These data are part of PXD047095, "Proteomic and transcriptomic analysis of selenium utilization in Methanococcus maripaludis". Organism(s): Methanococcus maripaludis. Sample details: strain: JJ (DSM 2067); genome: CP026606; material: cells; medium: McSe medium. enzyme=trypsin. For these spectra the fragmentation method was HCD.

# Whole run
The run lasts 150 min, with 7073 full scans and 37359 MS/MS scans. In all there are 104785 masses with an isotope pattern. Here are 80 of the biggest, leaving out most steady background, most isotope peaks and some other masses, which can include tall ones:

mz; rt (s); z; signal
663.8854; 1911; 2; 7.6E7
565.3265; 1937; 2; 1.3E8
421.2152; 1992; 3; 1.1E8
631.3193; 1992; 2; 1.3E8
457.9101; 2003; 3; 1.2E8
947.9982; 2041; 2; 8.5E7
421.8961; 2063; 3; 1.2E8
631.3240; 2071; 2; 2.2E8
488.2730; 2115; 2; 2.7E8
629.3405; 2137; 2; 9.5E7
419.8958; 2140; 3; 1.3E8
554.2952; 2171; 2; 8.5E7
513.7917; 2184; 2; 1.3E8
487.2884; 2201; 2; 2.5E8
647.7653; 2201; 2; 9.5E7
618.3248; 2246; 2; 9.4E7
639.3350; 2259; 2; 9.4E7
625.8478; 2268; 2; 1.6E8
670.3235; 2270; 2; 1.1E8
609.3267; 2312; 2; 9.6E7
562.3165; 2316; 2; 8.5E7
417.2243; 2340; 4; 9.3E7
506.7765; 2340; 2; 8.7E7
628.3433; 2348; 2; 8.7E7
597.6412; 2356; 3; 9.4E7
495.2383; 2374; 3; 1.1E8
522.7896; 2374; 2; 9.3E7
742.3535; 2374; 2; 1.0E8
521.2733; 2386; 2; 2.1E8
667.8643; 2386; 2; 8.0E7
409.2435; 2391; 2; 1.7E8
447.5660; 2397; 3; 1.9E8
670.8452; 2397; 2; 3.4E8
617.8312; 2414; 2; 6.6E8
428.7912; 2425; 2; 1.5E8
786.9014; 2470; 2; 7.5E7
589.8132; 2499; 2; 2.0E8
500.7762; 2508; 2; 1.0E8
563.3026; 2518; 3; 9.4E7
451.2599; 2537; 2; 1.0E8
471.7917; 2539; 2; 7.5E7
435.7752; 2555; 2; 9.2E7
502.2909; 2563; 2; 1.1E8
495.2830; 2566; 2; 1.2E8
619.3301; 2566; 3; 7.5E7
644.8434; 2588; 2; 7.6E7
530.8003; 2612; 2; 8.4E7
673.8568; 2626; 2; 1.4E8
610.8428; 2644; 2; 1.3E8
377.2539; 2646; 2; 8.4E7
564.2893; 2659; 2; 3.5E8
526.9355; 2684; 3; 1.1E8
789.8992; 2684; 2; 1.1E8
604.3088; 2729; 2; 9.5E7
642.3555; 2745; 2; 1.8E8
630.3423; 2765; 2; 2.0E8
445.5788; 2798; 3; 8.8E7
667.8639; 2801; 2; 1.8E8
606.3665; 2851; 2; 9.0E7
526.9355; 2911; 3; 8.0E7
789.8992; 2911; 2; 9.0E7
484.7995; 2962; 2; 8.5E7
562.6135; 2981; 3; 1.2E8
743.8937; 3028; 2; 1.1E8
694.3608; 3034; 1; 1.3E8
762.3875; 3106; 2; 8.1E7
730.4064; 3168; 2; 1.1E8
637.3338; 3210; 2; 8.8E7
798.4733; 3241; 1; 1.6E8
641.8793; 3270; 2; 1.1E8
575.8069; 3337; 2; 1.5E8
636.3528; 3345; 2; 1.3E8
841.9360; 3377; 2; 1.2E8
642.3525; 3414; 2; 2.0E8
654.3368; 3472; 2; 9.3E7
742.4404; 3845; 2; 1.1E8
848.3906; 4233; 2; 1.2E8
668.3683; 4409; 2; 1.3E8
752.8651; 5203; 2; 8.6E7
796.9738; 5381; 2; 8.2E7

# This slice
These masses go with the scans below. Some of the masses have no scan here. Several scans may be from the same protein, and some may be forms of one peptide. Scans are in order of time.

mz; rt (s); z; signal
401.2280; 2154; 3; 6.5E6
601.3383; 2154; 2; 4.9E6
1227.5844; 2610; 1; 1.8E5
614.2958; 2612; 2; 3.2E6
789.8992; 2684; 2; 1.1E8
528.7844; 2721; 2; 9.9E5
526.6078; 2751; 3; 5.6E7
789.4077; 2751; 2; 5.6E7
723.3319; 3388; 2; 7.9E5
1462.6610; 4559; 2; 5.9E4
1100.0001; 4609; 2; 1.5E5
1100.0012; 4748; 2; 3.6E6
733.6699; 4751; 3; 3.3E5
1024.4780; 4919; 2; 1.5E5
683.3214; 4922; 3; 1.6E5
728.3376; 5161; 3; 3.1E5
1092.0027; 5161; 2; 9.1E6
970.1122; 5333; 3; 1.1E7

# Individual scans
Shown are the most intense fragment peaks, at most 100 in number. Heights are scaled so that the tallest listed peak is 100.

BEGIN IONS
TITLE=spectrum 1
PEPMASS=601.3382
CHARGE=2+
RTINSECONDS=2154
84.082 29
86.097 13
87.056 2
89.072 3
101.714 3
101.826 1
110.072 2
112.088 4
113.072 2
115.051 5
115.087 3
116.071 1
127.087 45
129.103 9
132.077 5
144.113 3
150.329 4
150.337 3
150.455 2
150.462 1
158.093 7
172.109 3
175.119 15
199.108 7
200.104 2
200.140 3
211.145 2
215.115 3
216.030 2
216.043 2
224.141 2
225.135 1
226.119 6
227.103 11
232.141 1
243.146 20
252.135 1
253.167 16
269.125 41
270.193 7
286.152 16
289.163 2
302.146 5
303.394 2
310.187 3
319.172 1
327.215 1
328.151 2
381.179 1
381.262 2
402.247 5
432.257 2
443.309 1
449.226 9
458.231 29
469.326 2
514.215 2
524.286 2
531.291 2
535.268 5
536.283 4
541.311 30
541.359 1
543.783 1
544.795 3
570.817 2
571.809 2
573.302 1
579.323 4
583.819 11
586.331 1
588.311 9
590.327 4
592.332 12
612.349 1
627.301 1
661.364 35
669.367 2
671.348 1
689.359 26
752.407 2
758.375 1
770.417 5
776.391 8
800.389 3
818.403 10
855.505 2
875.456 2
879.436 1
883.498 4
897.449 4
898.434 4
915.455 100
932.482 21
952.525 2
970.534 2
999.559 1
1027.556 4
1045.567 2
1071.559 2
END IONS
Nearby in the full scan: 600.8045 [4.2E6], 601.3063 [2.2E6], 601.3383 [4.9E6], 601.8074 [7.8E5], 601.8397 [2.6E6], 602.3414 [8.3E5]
Best match: LRGVDAGTLSGR
Confidence: very high
Source protein: Methyl-coenzyme M reductase subunit gamma (mcrG, A0A2L1CBG2)
Annotated peaks: 86.097 is immonium L/I, 112.088 is immonium R-NH3, 158.093 is y1-NH3, 175.119 is y1, 215.115 is y2-NH3, 232.141 is y2, 253.167 is b2-NH3, 270.193 is b2, 302.146 is y3-NH3, 310.187 is b3-NH3, 319.172 is y3, 327.215 is b3, 432.257 is y4, 458.231 is y10-NH3²⁺, 524.286 is b5-NH3, 536.283 is y11-NH3²⁺, 541.311 is b5, 544.795 is y11²⁺, 573.302 is y6-NH3, 590.327 is y6, 592.332 is precursor-H2O²⁺, 612.349 is b6, 661.364 is y7, 669.367 is b7, 752.407 is b8-H2O, 758.375 is y8-H2O, 770.417 is b8, 776.391 is y8, 855.505 is a9, 875.456 is y9, 883.498 is b9, 915.455 is y10-NH3, 932.482 is y10, 952.525 is b10-H2O, 970.534 is b10, 999.559 is a11, 1027.556 is b11, 1071.559 is y11-NH3

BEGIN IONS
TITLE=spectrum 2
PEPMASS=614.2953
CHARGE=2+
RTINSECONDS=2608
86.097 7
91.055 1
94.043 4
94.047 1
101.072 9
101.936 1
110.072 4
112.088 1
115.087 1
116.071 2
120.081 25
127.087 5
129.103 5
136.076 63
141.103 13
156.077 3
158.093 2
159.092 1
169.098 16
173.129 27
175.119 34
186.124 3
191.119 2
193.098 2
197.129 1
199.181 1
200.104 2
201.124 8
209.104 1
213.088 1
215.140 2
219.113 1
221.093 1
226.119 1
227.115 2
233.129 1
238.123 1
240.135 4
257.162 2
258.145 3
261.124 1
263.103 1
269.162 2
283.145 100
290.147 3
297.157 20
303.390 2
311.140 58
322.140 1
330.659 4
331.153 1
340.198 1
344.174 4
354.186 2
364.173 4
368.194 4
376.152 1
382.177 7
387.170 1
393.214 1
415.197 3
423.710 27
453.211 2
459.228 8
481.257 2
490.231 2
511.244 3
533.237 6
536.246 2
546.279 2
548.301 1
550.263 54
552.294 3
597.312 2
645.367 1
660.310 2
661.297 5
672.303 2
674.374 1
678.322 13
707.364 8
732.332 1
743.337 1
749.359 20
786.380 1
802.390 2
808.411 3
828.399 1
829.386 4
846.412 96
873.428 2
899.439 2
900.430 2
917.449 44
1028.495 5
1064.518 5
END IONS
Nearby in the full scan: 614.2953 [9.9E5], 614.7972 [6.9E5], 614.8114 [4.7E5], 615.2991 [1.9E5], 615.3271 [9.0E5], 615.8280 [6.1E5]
Best match: YFAPAQPYDR
Confidence: very high
Source protein: Methyl-coenzyme M reductase subunit gamma (mcrG, A0A2L1CBG2)
Annotated peaks: 101.072 is immonium Q, 112.088 is immonium R-NH3, 120.081 is immonium F, 136.076 is immonium Y, 141.103 is int. AP-CO, 158.093 is y1-NH3, 169.098 is int. AP, 175.119 is y1, 191.119 is int. FA-CO, 200.104 is int. AQ, 219.113 is int. FA, 226.119 is int. QP, 233.129 is int. PY-CO, 240.135 is int. APA, 261.124 is int. PY, 283.145 is a2, 290.147 is y2, 297.157 is int. PAQ, 311.140 is b2, 330.659 is y5-H2O²⁺, 331.153 is y5-NH3²⁺, 368.194 is int. APAQ, 376.152 is int. PYD, 382.177 is b3, 415.197 is y7-NH3²⁺, 423.710 is y7²⁺, 453.211 is y3, 459.228 is y8²⁺, 533.237 is y4-NH3, 550.263 is b5, 660.310 is b6-H2O, 661.297 is b6-NH3, 672.303 is int. PAQPYD, 678.322 is b6, 732.332 is y6-NH3, 749.359 is y6, 828.399 is y7-H2O, 829.386 is y7-NH3, 846.412 is y7, 899.439 is y8-H2O, 900.430 is y8-NH3, 917.449 is y8, 1064.518 is y9

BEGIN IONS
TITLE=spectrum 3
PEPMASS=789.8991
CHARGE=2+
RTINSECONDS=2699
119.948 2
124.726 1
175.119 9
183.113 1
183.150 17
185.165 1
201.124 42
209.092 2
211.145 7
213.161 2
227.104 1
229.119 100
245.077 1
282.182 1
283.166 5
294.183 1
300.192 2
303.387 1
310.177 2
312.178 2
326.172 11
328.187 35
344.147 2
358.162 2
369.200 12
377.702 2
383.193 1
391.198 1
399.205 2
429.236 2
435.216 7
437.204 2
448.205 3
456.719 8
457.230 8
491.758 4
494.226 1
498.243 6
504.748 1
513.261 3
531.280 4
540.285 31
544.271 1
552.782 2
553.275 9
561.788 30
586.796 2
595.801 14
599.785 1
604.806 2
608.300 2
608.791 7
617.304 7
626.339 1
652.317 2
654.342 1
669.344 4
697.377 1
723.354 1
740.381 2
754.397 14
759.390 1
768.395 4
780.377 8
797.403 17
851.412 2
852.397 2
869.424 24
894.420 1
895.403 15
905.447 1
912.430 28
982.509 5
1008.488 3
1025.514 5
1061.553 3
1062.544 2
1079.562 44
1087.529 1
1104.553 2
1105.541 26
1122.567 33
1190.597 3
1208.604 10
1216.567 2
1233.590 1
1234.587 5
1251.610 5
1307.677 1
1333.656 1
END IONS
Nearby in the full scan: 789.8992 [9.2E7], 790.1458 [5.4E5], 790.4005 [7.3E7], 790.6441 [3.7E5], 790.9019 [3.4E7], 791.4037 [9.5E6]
Best match: no reliable match

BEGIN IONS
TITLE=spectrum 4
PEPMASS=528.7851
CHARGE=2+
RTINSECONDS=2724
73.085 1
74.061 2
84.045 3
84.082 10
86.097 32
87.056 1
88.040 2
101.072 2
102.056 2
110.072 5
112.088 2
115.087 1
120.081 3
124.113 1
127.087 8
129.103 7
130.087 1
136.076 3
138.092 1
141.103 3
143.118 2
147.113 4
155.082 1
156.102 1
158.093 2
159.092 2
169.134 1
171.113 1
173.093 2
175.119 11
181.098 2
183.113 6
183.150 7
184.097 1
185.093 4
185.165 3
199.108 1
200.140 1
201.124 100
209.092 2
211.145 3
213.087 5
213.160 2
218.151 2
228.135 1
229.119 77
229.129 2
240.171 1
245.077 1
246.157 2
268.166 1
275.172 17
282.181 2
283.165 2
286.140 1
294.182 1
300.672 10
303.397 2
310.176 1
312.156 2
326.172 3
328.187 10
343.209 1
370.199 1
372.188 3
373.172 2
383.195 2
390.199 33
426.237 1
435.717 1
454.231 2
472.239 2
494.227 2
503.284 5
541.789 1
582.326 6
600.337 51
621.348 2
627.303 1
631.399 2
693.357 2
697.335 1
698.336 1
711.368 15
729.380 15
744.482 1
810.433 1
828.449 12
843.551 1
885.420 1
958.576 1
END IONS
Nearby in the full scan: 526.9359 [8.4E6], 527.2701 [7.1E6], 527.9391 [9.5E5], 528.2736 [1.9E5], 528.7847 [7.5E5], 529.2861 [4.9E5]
Best match: DLVEPLN(+0.98)GAK
Confidence: very high
Source protein: Methyl-coenzyme M reductase subunit gamma (mcrG, A0A2L1CBG2)
Annotated peaks: 84.045 is immonium E-H2O, 84.082 is immonium K-NH3, 86.097 is immonium L/I, 88.040 is a1, 102.056 is immonium E, 129.103 is y1-H2O, 130.087 is y1-NH3, 147.113 is y1, 183.150 is int. PL-CO, 185.165 is int. LV-CO, 200.140 is y2-H2O, 201.124 is a2, 211.145 is int. PL, 213.160 is int. LV, 218.151 is y2, 229.119 is b2, 275.172 is y3, 286.140 is int. LN(+0.98)G, 300.672 is y6²⁺, 310.176 is b3-H2O, 326.172 is int. VEP, 328.187 is b3, 372.188 is y4-H2O, 373.172 is y4-NH3, 383.195 is int. PLN(+0.98)G, 390.199 is y4, 454.231 is int. PLN(+0.98)GA, 503.284 is y5, 600.337 is y6, 711.368 is y7-H2O, 729.380 is y7, 810.433 is y8-H2O, 828.449 is y8

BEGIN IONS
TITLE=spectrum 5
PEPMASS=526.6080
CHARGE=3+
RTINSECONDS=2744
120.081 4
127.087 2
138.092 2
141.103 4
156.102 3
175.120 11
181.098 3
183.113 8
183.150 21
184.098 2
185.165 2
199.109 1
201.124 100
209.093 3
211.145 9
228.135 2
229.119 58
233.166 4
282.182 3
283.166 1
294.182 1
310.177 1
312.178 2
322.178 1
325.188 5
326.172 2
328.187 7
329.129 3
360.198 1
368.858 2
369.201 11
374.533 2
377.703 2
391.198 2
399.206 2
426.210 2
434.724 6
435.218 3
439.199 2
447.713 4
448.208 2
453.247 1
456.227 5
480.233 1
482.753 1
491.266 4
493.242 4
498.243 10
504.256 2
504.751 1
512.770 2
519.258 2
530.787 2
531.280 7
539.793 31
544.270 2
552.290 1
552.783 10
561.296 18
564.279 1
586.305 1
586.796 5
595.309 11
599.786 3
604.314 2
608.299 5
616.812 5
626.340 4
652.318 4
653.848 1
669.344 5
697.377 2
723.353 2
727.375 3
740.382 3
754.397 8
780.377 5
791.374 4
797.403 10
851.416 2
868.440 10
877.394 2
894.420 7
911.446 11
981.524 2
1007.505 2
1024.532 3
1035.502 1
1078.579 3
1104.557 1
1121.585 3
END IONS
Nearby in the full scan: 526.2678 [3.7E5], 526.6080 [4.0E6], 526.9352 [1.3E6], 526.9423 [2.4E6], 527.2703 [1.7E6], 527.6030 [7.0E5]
Compared with scan 4, this peptide measures about 521.25 Da heavier. Shared peaks include that scan's b2 and b3. Moved by the same mass, divided by the ion's charge: scan 4's y4 to 911.446 (y8 here), y5 to 1024.532 (y9 here), y6 to 1121.585 (y10 here), y6²⁺ to 561.296 (y10²⁺ here).
Best match: DLVEPLNGAK(+43.01)EGHR
Confidence: high
Source protein: Methyl-coenzyme M reductase subunit gamma (mcrG, A0A2L1CBG2)
Annotated peaks: 175.120 is y1, 183.150 is int. PL-CO, 201.124 is a2, 211.145 is int. PL, 228.135 is int. LN, 229.119 is b2, 310.177 is b3-H2O, 312.178 is y2, 325.188 is int. PLN, 326.172 is y5-H2O²⁺, 328.187 is b3, 369.201 is y3, 399.206 is y7²⁺, 447.713 is y8-NH3²⁺, 453.247 is int. PLNGA, 456.227 is y8²⁺, 480.233 is y4-H2O, 498.243 is y4, 504.256 is y9-NH3²⁺, 512.770 is y9²⁺, 552.290 is y10-H2O²⁺, 552.783 is y10-NH3²⁺, 561.296 is y10²⁺, 616.812 is y11-H2O²⁺, 652.318 is y5-NH3, 669.344 is y5, 723.353 is y6-NH3, 740.382 is y6, 780.377 is y7-NH3, 797.403 is y7, 894.420 is y8-NH3, 911.446 is y8, 1007.505 is y9-NH3, 1024.532 is y9, 1104.557 is y10-NH3, 1121.585 is y10

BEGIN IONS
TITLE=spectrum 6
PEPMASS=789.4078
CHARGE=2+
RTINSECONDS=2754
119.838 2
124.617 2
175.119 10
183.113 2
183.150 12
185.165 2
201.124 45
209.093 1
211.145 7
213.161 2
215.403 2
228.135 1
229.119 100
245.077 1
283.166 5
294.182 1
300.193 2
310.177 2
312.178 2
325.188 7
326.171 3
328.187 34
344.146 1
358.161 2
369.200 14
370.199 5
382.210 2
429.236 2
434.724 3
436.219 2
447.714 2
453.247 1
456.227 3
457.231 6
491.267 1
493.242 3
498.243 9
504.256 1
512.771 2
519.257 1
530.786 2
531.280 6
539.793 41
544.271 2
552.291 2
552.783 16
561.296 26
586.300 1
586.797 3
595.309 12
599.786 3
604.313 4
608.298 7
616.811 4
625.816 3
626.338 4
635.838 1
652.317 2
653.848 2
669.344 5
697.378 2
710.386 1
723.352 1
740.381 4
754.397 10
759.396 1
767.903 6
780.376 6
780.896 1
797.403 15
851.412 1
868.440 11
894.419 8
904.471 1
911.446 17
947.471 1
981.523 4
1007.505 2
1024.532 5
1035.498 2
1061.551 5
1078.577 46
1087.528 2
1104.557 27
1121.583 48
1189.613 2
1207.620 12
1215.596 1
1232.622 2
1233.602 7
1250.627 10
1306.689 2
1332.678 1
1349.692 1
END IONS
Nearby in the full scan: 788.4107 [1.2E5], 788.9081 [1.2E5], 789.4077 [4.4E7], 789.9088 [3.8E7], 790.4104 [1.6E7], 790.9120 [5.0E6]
Same neutral mass as scan 5, in a different charge state and at about the same time. Recurring here: that scan's y6, y7, y8, y8²⁺, y9, y9²⁺, y10 and y10²⁺.
Best match: DLVEPLNGAK(+43.01)EGHR
Confidence: high
Source protein: Methyl-coenzyme M reductase subunit gamma (mcrG, A0A2L1CBG2)
Annotated peaks: 175.119 is y1, 183.150 is int. PL-CO, 185.165 is int. LV-CO, 201.124 is a2, 211.145 is int. PL, 213.161 is int. LV, 228.135 is int. LN, 229.119 is b2, 300.193 is a3, 310.177 is b3-H2O, 312.178 is y2, 325.188 is int. PLN, 326.171 is int. VEP, 328.187 is b3, 369.200 is y3, 382.210 is int. PLNG, 429.236 is a4, 447.714 is y8-NH3²⁺, 453.247 is int. PLNGA, 456.227 is y8²⁺, 457.231 is b4, 498.243 is y4, 504.256 is y9-NH3²⁺, 512.771 is y9²⁺, 552.291 is y10-H2O²⁺, 552.783 is y10-NH3²⁺, 561.296 is y10²⁺, 616.811 is y11-H2O²⁺, 625.816 is y11²⁺, 652.317 is y5-NH3, 669.344 is y5, 723.352 is y6-NH3, 740.381 is y6, 780.376 is y7-NH3, 780.896 is precursor-NH3²⁺, 797.403 is y7, 894.419 is y8-NH3, 911.446 is y8, 1007.505 is y9-NH3, 1024.532 is y9, 1104.557 is y10-NH3, 1121.583 is y10, 1232.622 is y11-H2O, 1233.602 is y11-NH3, 1250.627 is y11, 1332.678 is y12-NH3, 1349.692 is y12

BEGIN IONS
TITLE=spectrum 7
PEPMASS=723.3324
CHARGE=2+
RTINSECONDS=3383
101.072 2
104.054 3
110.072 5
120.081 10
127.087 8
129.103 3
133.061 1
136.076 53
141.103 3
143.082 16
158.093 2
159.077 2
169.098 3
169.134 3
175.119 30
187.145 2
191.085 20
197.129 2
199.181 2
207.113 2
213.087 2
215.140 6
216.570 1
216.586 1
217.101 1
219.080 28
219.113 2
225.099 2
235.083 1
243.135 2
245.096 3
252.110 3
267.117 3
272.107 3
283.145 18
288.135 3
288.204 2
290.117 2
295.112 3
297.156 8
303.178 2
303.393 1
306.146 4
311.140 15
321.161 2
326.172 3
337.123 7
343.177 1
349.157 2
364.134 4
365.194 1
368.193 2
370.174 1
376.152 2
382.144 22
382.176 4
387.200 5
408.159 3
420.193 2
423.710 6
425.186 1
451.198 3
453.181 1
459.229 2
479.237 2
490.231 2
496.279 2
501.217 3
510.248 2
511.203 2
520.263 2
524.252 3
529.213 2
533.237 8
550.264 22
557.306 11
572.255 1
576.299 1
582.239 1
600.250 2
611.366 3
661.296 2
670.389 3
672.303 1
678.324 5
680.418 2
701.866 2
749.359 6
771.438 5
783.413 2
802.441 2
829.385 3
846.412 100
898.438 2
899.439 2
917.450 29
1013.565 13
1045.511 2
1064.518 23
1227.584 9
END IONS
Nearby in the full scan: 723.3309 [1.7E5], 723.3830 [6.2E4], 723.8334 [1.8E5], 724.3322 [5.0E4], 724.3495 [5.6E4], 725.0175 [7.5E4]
Compared with scan 2, the neutral mass is about 218.07 Da heavier. The peaks in common include that scan's y1, y6, y7, y7²⁺, y8, y8²⁺ and y9. Shifted by that mass: scan 2's b2 to 529.213 (b4 here), b3 to 600.250 (b5 here).
Best match: SMYFAPAQPYDR
Confidence: very high
Source protein: Methyl-coenzyme M reductase subunit gamma (mcrG, A0A2L1CBG2)
Annotated peaks: 101.072 is immonium Q, 104.054 is immonium M, 120.081 is immonium F, 136.076 is immonium Y, 141.103 is int. AP-CO, 158.093 is y1-NH3, 169.098 is int. AP, 175.119 is y1, 191.085 is a2, 219.080 is b2, 219.113 is int. FA, 267.117 is int. MY-CO, 283.145 is int. YF-CO, 295.112 is int. MY, 297.156 is int. PAQ, 311.140 is int. YF, 364.134 is b3-H2O, 368.193 is int. APAQ, 376.152 is int. PYD, 382.144 is b3, 382.176 is int. YFA, 423.710 is y7²⁺, 459.229 is y8²⁺, 501.217 is a4, 511.203 is b4-H2O, 524.252 is y9-NH3²⁺, 529.213 is b4, 533.237 is y4-NH3, 550.264 is y4, 572.255 is a5, 582.239 is b5-H2O, 600.250 is b5, 661.296 is y5-NH3, 672.303 is int. PAQPYD, 678.324 is y5, 749.359 is y6, 829.385 is y7-NH3, 846.412 is y7, 899.439 is y8-H2O, 917.450 is y8, 1064.518 is y9, 1227.584 is y10

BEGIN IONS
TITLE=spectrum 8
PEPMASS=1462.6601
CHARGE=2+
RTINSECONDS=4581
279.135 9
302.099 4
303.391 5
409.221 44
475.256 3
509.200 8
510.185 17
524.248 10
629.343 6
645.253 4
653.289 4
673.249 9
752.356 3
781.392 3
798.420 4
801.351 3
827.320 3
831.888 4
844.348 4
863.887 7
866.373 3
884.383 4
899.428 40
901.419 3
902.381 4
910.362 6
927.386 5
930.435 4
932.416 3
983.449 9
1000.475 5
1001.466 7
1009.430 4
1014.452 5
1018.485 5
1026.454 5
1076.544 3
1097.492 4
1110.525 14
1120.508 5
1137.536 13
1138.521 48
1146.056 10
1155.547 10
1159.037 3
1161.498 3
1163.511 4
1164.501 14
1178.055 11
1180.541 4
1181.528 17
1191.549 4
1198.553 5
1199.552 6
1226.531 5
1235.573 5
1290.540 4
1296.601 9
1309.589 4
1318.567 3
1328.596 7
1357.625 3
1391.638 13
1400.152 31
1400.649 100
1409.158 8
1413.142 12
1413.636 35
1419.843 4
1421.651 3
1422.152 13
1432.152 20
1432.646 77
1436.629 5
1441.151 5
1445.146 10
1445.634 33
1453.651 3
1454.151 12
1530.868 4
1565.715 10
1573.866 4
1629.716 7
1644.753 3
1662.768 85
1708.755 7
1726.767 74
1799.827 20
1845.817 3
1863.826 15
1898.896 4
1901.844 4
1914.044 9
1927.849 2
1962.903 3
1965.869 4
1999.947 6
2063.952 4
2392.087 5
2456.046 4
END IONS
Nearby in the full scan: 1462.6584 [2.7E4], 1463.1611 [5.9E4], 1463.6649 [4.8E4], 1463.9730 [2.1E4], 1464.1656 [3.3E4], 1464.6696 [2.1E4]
Best match: none found

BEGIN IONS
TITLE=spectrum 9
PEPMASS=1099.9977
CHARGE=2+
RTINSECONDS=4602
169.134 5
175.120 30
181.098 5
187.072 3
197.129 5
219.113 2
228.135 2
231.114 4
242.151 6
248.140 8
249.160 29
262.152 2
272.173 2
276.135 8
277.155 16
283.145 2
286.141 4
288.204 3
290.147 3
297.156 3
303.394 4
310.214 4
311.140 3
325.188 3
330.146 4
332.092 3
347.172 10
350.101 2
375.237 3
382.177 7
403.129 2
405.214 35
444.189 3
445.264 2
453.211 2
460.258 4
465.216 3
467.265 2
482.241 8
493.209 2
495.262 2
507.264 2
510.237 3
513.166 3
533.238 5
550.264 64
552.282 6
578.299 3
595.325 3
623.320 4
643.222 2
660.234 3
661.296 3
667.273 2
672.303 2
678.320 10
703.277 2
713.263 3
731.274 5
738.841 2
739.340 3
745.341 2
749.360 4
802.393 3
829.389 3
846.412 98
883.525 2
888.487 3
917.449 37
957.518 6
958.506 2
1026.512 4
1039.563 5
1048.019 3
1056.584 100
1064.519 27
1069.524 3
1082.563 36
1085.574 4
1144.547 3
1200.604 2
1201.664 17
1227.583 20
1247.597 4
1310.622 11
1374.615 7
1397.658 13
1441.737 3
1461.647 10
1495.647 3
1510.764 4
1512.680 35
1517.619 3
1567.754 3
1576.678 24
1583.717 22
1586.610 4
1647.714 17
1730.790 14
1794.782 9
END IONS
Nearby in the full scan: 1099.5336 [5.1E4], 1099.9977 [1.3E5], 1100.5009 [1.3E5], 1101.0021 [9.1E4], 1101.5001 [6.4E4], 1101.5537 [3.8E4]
Compared with scan 7, the neutral mass is about 753.33 Da heavier. Recurring here: scan 7's y1, y4, y5, y6, y7, y8, y9 and y10.
Best match: YIQFADSM(+15.99)YFAPAQPYDR
Confidence: very high
Source protein: Methyl-coenzyme M reductase subunit gamma (mcrG, A0A2L1CBG2)
Annotated peaks: 175.120 is y1, 187.072 is int. AD, 219.113 is int. FA, 242.151 is int. IQ, 248.140 is int. QF-CO, 249.160 is a2, 276.135 is int. QF, 277.155 is b2, 283.145 is int. YF-CO, 290.147 is y2, 297.156 is int. PAQ, 311.140 is int. YF, 332.092 is int. DSM(+15.99)-H2O, 347.172 is int. QFA, 350.101 is int. DSM(+15.99), 382.177 is int. YFA, 405.214 is b3, 453.211 is y3, 460.258 is int. IQFA, 513.166 is int. DSM(+15.99)Y, 533.238 is y4-NH3, 550.264 is y4, 552.282 is b4, 595.325 is a5, 623.320 is b5, 661.296 is y5-NH3, 672.303 is int. PAQPYD, 678.320 is y5, 749.360 is y6, 829.389 is y7-NH3, 846.412 is y7, 917.449 is y8, 1064.519 is y9, 1227.583 is y10, 1310.622 is y11-CH4SO, 1374.615 is y11, 1397.658 is y12-CH4SO, 1461.647 is y12, 1512.680 is y13-CH4SO, 1576.678 is y13, 1583.717 is y14-CH4SO, 1647.714 is y14, 1730.790 is y15-CH4SO, 1794.782 is y15

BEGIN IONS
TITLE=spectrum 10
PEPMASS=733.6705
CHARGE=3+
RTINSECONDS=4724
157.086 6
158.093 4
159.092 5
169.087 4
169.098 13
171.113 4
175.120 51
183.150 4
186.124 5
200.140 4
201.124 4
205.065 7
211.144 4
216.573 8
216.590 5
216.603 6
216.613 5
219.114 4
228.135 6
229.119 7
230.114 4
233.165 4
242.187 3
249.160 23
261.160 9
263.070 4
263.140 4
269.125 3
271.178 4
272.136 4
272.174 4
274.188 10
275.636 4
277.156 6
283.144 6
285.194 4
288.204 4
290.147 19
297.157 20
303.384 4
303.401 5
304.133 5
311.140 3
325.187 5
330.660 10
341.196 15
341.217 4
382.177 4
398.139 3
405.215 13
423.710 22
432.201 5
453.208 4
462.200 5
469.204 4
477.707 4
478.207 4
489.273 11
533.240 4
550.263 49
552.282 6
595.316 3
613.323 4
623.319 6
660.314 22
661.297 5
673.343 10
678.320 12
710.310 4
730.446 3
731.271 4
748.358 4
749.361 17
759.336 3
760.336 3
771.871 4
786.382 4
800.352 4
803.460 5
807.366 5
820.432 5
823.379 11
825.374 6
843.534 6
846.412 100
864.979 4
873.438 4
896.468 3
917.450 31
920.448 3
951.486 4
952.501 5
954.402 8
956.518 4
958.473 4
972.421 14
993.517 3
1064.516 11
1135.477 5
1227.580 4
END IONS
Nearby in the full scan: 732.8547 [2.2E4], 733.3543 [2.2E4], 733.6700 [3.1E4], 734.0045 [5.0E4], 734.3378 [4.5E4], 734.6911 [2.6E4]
Same neutral mass as scan 9, in a different charge state, but 2 min later. Shared peaks include scan 9's y3, y4, y5, y6, y7, y8, y9 and y10.
Best match: YIQFADSM(+15.99)YFAPAQPYDR
Confidence: very high
Source protein: Methyl-coenzyme M reductase subunit gamma (mcrG, A0A2L1CBG2)
Annotated peaks: 158.093 is y1-NH3, 169.098 is int. AP, 175.120 is y1, 219.114 is int. FA, 249.160 is a2, 272.136 is y2-H2O, 275.636 is y4²⁺, 277.156 is b2, 283.144 is int. YF-CO, 290.147 is y2, 297.157 is int. PAQ, 311.140 is int. YF, 330.660 is y5-H2O²⁺, 382.177 is int. YFA, 398.139 is int. SM(+15.99)Y, 405.215 is b3, 423.710 is y7²⁺, 453.208 is y3, 462.200 is int. QFAD, 533.240 is y4-NH3, 550.263 is y4, 552.282 is b4, 623.319 is b5, 660.314 is y5-H2O, 661.297 is y5-NH3, 678.320 is y5, 749.361 is y6, 807.366 is b7-H2O, 825.374 is b7, 846.412 is y7, 917.450 is y8, 954.402 is b8-H2O, 972.421 is b8, 1064.516 is y9, 1135.477 is b9, 1227.580 is y10

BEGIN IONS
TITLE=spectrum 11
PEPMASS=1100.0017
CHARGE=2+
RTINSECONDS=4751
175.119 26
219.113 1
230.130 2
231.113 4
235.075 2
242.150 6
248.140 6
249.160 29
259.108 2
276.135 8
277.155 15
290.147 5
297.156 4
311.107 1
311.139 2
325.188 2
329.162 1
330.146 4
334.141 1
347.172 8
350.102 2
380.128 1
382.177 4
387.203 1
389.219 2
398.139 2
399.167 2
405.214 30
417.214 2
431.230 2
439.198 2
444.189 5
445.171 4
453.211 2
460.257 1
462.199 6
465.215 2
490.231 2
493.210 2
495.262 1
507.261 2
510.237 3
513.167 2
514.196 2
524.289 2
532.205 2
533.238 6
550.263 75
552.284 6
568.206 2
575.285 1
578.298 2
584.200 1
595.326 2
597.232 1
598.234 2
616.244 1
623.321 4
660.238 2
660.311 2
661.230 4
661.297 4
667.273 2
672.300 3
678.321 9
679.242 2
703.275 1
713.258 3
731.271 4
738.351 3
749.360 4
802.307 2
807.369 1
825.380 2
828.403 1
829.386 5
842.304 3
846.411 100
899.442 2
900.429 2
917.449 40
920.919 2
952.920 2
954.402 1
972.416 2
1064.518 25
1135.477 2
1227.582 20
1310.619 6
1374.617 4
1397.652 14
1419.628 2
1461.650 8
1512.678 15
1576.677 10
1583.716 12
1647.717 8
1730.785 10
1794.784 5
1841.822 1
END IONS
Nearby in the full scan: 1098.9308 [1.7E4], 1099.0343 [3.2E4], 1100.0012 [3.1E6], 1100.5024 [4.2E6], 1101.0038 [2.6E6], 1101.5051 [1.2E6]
Same neutral mass as scan 10, at another charge and at about the same time. Recurring here: scan 10's y3, y4, y5, y6, y7, y8, y9 and y10.
Best match: YIQFADSM(+15.99)YFAPAQPYDR
Confidence: very high
Source protein: Methyl-coenzyme M reductase subunit gamma (mcrG, A0A2L1CBG2)
Annotated peaks: 175.119 is y1, 219.113 is int. FA, 235.075 is int. SM(+15.99), 242.150 is int. IQ, 248.140 is int. QF-CO, 249.160 is a2, 276.135 is int. QF, 277.155 is b2, 290.147 is y2, 297.156 is int. PAQ, 311.107 is int. M(+15.99)Y, 311.139 is int. YF, 334.141 is int. FAD, 347.172 is int. QFA, 350.102 is int. DSM(+15.99), 380.128 is int. SM(+15.99)Y-H2O, 382.177 is int. YFA, 387.203 is b3-H2O, 389.219 is int. IQF, 398.139 is int. SM(+15.99)Y, 405.214 is b3, 453.211 is y3, 460.257 is int. IQFA, 462.199 is int. QFAD, 513.167 is int. DSM(+15.99)Y, 524.289 is a4, 533.238 is y4-NH3, 550.263 is y4, 552.284 is b4, 595.326 is a5, 623.321 is b5, 660.311 is y5-H2O, 661.297 is y5-NH3, 672.300 is int. PAQPYD, 678.321 is y5, 738.351 is b6, 749.360 is y6, 807.369 is b7-H2O, 825.380 is b7, 828.403 is y7-H2O, 829.386 is y7-NH3, 846.411 is y7, 899.442 is y8-H2O, 900.429 is y8-NH3, 917.449 is y8, 952.920 is y16-H2O²⁺, 954.402 is b8-H2O, 972.416 is b8, 1064.518 is y9, 1135.477 is b9, 1227.582 is y10, 1310.619 is y11-CH4SO, 1374.617 is y11, 1397.652 is y12-CH4SO, 1461.650 is y12, 1512.678 is y13-CH4SO, 1576.677 is y13, 1583.716 is y14-CH4SO, 1647.717 is y14, 1730.785 is y15-CH4SO, 1794.784 is y15

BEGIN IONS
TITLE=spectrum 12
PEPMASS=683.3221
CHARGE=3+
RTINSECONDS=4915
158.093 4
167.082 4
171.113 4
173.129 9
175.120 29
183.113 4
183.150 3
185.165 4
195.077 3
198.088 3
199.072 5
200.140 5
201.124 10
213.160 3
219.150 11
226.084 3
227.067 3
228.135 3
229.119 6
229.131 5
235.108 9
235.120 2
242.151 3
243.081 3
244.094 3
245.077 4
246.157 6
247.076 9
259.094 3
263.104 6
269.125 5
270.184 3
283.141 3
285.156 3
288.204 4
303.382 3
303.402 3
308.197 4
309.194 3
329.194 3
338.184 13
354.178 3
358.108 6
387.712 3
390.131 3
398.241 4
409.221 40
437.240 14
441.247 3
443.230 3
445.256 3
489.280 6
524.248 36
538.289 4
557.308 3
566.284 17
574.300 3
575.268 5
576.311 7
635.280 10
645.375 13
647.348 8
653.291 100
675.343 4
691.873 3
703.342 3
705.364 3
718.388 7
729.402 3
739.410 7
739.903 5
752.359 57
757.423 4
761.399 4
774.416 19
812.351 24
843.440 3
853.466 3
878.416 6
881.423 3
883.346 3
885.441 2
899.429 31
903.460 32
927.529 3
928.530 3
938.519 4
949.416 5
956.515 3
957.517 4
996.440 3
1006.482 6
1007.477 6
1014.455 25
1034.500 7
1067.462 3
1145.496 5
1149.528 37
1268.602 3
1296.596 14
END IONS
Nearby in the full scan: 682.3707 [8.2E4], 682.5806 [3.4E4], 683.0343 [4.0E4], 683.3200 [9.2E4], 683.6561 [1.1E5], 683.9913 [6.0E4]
Best match: TVHPPLEEMDFVEDYAR
Confidence: very high
Source protein: Methyl-coenzyme M reductase subunit gamma (mcrG, A0A2L1CBG2)
Annotated peaks: 158.093 is y1-NH3, 173.129 is a2, 175.120 is y1, 183.113 is b2-H2O, 201.124 is b2, 227.067 is int. ED-H2O, 229.119 is int. VE, 229.131 is y2-NH3, 235.108 is int. YA, 235.120 is int. HP, 245.077 is int. ED, 246.157 is y2, 247.076 is int. MD, 259.094 is int. EE, 263.104 is int. DF, 308.197 is int. PPL, 338.184 is b3, 387.712 is b7²⁺, 390.131 is int. EEM, 409.221 is y3, 437.240 is int. PPLE, 443.230 is b8-H2O²⁺, 445.256 is int. HPPL, 524.248 is y4, 566.284 is int. PPLEE, 575.268 is b10²⁺, 635.280 is y5-H2O, 645.375 is b6, 653.291 is y5, 752.359 is y6, 774.416 is b7, 881.423 is y7-H2O, 885.441 is b8-H2O, 899.429 is y7, 903.460 is b8, 996.440 is y8-H2O, 1014.455 is y8, 1034.500 is b9, 1145.496 is y9, 1149.528 is b10, 1268.602 is a11, 1296.596 is b11

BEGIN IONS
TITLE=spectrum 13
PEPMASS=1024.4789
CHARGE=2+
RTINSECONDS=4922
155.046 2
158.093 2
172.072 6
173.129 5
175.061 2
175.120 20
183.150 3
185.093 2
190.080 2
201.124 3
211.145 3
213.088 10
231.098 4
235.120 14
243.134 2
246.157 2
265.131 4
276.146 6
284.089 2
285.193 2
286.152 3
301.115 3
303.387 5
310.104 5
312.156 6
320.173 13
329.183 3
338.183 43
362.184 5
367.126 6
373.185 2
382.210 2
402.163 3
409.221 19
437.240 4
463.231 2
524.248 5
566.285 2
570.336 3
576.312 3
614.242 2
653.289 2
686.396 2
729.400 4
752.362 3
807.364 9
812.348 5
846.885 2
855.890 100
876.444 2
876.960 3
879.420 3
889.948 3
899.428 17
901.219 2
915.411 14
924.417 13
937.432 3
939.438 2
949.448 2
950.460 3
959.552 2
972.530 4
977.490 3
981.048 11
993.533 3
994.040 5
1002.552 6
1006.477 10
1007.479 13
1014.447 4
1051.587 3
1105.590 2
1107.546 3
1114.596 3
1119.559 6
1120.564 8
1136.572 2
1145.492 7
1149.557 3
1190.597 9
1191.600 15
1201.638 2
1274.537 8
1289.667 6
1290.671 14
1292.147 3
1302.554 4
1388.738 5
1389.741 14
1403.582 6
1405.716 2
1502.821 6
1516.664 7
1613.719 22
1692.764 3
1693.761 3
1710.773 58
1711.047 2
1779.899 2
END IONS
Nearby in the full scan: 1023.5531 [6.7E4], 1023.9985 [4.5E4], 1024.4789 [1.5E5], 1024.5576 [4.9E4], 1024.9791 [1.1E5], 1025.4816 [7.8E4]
Same neutral mass as scan 12, in a different charge state and at about the same time. Recurring here: that scan's y2, y3, y4, y5, y6, y7, y8 and y9.
Best match: TVHPPLEEMDFVEDYAR
Confidence: very high
Source protein: Methyl-coenzyme M reductase subunit gamma (mcrG, A0A2L1CBG2)
Annotated peaks: 158.093 is y1-NH3, 173.129 is a2, 175.120 is y1, 183.150 is int. PL-CO, 201.124 is b2, 211.145 is int. PL, 235.120 is int. HP, 243.134 is int. LE, 246.157 is y2, 320.173 is b3-H2O, 338.183 is b3, 409.221 is y3, 437.240 is int. PPLE, 524.248 is y4, 566.285 is int. PPLEE, 653.289 is y5, 752.362 is y6, 807.364 is y13²⁺, 846.885 is y14-H2O²⁺, 855.890 is y14²⁺, 899.428 is y7, 915.411 is y15-H2O²⁺, 924.417 is y15²⁺, 1014.447 is y8, 1145.492 is y9, 1274.537 is y10, 1403.582 is y11, 1516.664 is y12, 1613.719 is y13, 1692.764 is y14-H2O, 1693.761 is y14-NH3, 1710.773 is y14

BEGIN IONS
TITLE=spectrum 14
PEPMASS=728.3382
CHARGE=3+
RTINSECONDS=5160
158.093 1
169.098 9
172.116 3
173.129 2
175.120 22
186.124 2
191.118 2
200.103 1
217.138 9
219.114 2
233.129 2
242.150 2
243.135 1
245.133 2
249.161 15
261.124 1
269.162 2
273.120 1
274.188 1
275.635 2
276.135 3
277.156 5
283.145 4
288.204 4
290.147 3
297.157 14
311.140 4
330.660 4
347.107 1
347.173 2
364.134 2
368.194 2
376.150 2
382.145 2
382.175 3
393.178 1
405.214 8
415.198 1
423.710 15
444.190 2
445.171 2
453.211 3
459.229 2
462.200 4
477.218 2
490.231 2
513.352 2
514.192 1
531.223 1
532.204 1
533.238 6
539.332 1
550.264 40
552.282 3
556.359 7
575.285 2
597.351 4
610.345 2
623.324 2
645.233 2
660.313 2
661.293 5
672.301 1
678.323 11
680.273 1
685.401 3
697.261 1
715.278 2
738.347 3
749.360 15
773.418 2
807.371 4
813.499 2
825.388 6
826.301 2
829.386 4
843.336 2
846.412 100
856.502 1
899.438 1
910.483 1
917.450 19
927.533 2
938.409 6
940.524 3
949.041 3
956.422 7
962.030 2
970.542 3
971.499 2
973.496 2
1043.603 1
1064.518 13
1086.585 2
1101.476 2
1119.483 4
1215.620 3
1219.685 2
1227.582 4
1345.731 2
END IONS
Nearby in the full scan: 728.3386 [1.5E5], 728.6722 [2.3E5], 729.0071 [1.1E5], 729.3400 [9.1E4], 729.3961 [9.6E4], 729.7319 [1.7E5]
Against scan 9, this peptide measures about 15.99 Da lighter. The peaks in common include scan 9's y3, y4, y5, y6, y7, y8, y9 and y10.
Best match: YIQFADSMYFAPAQPYDR
Confidence: very high
Source protein: Methyl-coenzyme M reductase subunit gamma (mcrG, A0A2L1CBG2)
Annotated peaks: 158.093 is y1-NH3, 169.098 is int. AP, 175.120 is y1, 191.118 is int. FA-CO, 200.103 is int. AQ, 219.114 is int. FA, 233.129 is int. PY-CO, 242.150 is int. IQ, 249.161 is a2, 261.124 is int. PY, 273.120 is y2-NH3, 275.635 is y4²⁺, 276.135 is int. QF, 277.156 is b2, 283.145 is int. YF-CO, 290.147 is y2, 297.157 is int. PAQ, 311.140 is int. YF, 330.660 is y5-H2O²⁺, 347.173 is int. QFA, 364.134 is int. SMY-H2O, 368.194 is int. APAQ, 376.150 is int. PYD, 382.145 is int. SMY, 382.175 is int. YFA, 405.214 is b3, 415.198 is y7-NH3²⁺, 423.710 is y7²⁺, 453.211 is y3, 459.229 is y8²⁺, 462.200 is int. QFAD, 533.238 is y4-NH3, 550.264 is y4, 552.282 is b4, 623.324 is b5, 660.313 is y5-H2O, 661.293 is y5-NH3, 672.301 is int. PAQPYD, 678.323 is y5, 738.347 is b6, 749.360 is y6, 807.371 is b7-H2O, 825.388 is b7, 829.386 is y7-NH3, 846.412 is y7, 899.438 is y8-H2O, 917.450 is y8, 938.409 is b8-H2O, 956.422 is b8, 1064.518 is y9, 1101.476 is b9-H2O, 1119.483 is b9, 1227.582 is y10

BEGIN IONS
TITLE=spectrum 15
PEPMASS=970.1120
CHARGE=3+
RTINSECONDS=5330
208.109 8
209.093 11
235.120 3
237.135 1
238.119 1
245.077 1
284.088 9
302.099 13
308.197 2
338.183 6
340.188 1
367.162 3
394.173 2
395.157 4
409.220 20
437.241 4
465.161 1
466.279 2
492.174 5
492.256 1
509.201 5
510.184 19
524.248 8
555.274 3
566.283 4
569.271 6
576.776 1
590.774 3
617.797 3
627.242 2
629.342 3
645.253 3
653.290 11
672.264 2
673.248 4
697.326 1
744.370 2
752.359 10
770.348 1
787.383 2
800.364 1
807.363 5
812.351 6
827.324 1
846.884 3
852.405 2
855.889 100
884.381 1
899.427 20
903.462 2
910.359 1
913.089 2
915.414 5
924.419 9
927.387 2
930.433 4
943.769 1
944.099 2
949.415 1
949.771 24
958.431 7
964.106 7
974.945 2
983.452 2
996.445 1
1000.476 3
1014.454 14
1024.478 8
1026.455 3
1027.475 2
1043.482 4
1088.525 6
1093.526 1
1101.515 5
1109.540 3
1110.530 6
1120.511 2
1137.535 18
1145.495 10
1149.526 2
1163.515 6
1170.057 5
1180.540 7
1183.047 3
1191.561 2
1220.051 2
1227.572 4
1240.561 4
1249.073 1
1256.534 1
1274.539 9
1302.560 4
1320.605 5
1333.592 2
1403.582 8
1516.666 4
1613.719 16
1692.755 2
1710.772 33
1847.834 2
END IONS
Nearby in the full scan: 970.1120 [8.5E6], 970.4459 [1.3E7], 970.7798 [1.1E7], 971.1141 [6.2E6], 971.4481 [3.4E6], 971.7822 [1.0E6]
Best match: no reliable match

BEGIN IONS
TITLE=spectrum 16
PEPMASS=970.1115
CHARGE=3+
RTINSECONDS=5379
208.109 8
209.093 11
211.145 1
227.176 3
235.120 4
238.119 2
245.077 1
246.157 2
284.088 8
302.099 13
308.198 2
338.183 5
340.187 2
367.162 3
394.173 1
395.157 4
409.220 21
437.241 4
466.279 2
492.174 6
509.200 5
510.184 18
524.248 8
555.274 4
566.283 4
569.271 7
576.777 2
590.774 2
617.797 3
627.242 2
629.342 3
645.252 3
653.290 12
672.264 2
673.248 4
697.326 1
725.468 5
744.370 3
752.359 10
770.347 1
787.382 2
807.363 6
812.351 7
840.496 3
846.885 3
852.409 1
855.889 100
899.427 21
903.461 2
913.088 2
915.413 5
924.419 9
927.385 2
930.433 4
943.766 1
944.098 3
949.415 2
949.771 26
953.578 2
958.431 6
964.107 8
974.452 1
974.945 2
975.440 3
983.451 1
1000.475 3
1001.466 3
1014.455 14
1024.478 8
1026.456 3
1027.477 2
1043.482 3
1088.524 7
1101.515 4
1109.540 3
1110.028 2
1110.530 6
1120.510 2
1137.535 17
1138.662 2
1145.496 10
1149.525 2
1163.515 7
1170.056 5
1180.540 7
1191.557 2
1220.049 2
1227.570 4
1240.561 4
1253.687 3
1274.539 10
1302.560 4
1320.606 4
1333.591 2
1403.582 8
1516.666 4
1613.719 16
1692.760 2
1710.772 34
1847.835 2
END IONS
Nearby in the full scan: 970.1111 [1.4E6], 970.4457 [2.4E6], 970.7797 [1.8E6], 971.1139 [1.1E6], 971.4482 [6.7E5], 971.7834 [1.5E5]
Best match: none found

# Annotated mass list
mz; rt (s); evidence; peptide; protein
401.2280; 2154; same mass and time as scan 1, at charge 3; LRGVDAGTLSGR; mcrG
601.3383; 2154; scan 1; LRGVDAGTLSGR; mcrG
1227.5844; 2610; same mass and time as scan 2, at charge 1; YFAPAQPYDR; mcrG
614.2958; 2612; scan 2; YFAPAQPYDR; mcrG
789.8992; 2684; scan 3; unlabelled; -
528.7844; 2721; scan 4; DLVEPLN(+0.98)GAK; mcrG
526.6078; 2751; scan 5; DLVEPLNGAK(+43.01)EGHR; mcrG
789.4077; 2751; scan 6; DLVEPLNGAK(+43.01)EGHR; mcrG
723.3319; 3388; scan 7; SMYFAPAQPYDR; mcrG
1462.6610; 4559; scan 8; unlabelled; -
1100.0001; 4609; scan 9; YIQFADSM(+15.99)YFAPAQPYDR; mcrG
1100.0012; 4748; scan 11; YIQFADSM(+15.99)YFAPAQPYDR; mcrG
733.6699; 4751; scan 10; YIQFADSM(+15.99)YFAPAQPYDR; mcrG
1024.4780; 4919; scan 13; TVHPPLEEMDFVEDYAR; mcrG
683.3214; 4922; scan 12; TVHPPLEEMDFVEDYAR; mcrG
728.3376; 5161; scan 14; YIQFADSMYFAPAQPYDR; mcrG
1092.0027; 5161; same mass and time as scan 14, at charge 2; YIQFADSMYFAPAQPYDR; mcrG
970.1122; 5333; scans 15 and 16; unlabelled; -

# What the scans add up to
- Scans 1, 2, 4, 5, 6, 7, 9, 10, 11, 12, 13 and 14: 7 peptides of Methyl-coenzyme M reductase subunit gamma (mcrG, A0A2L1CBG2). These scans cover residues 54-84, 87-104 and 112-123 of its 260 residues.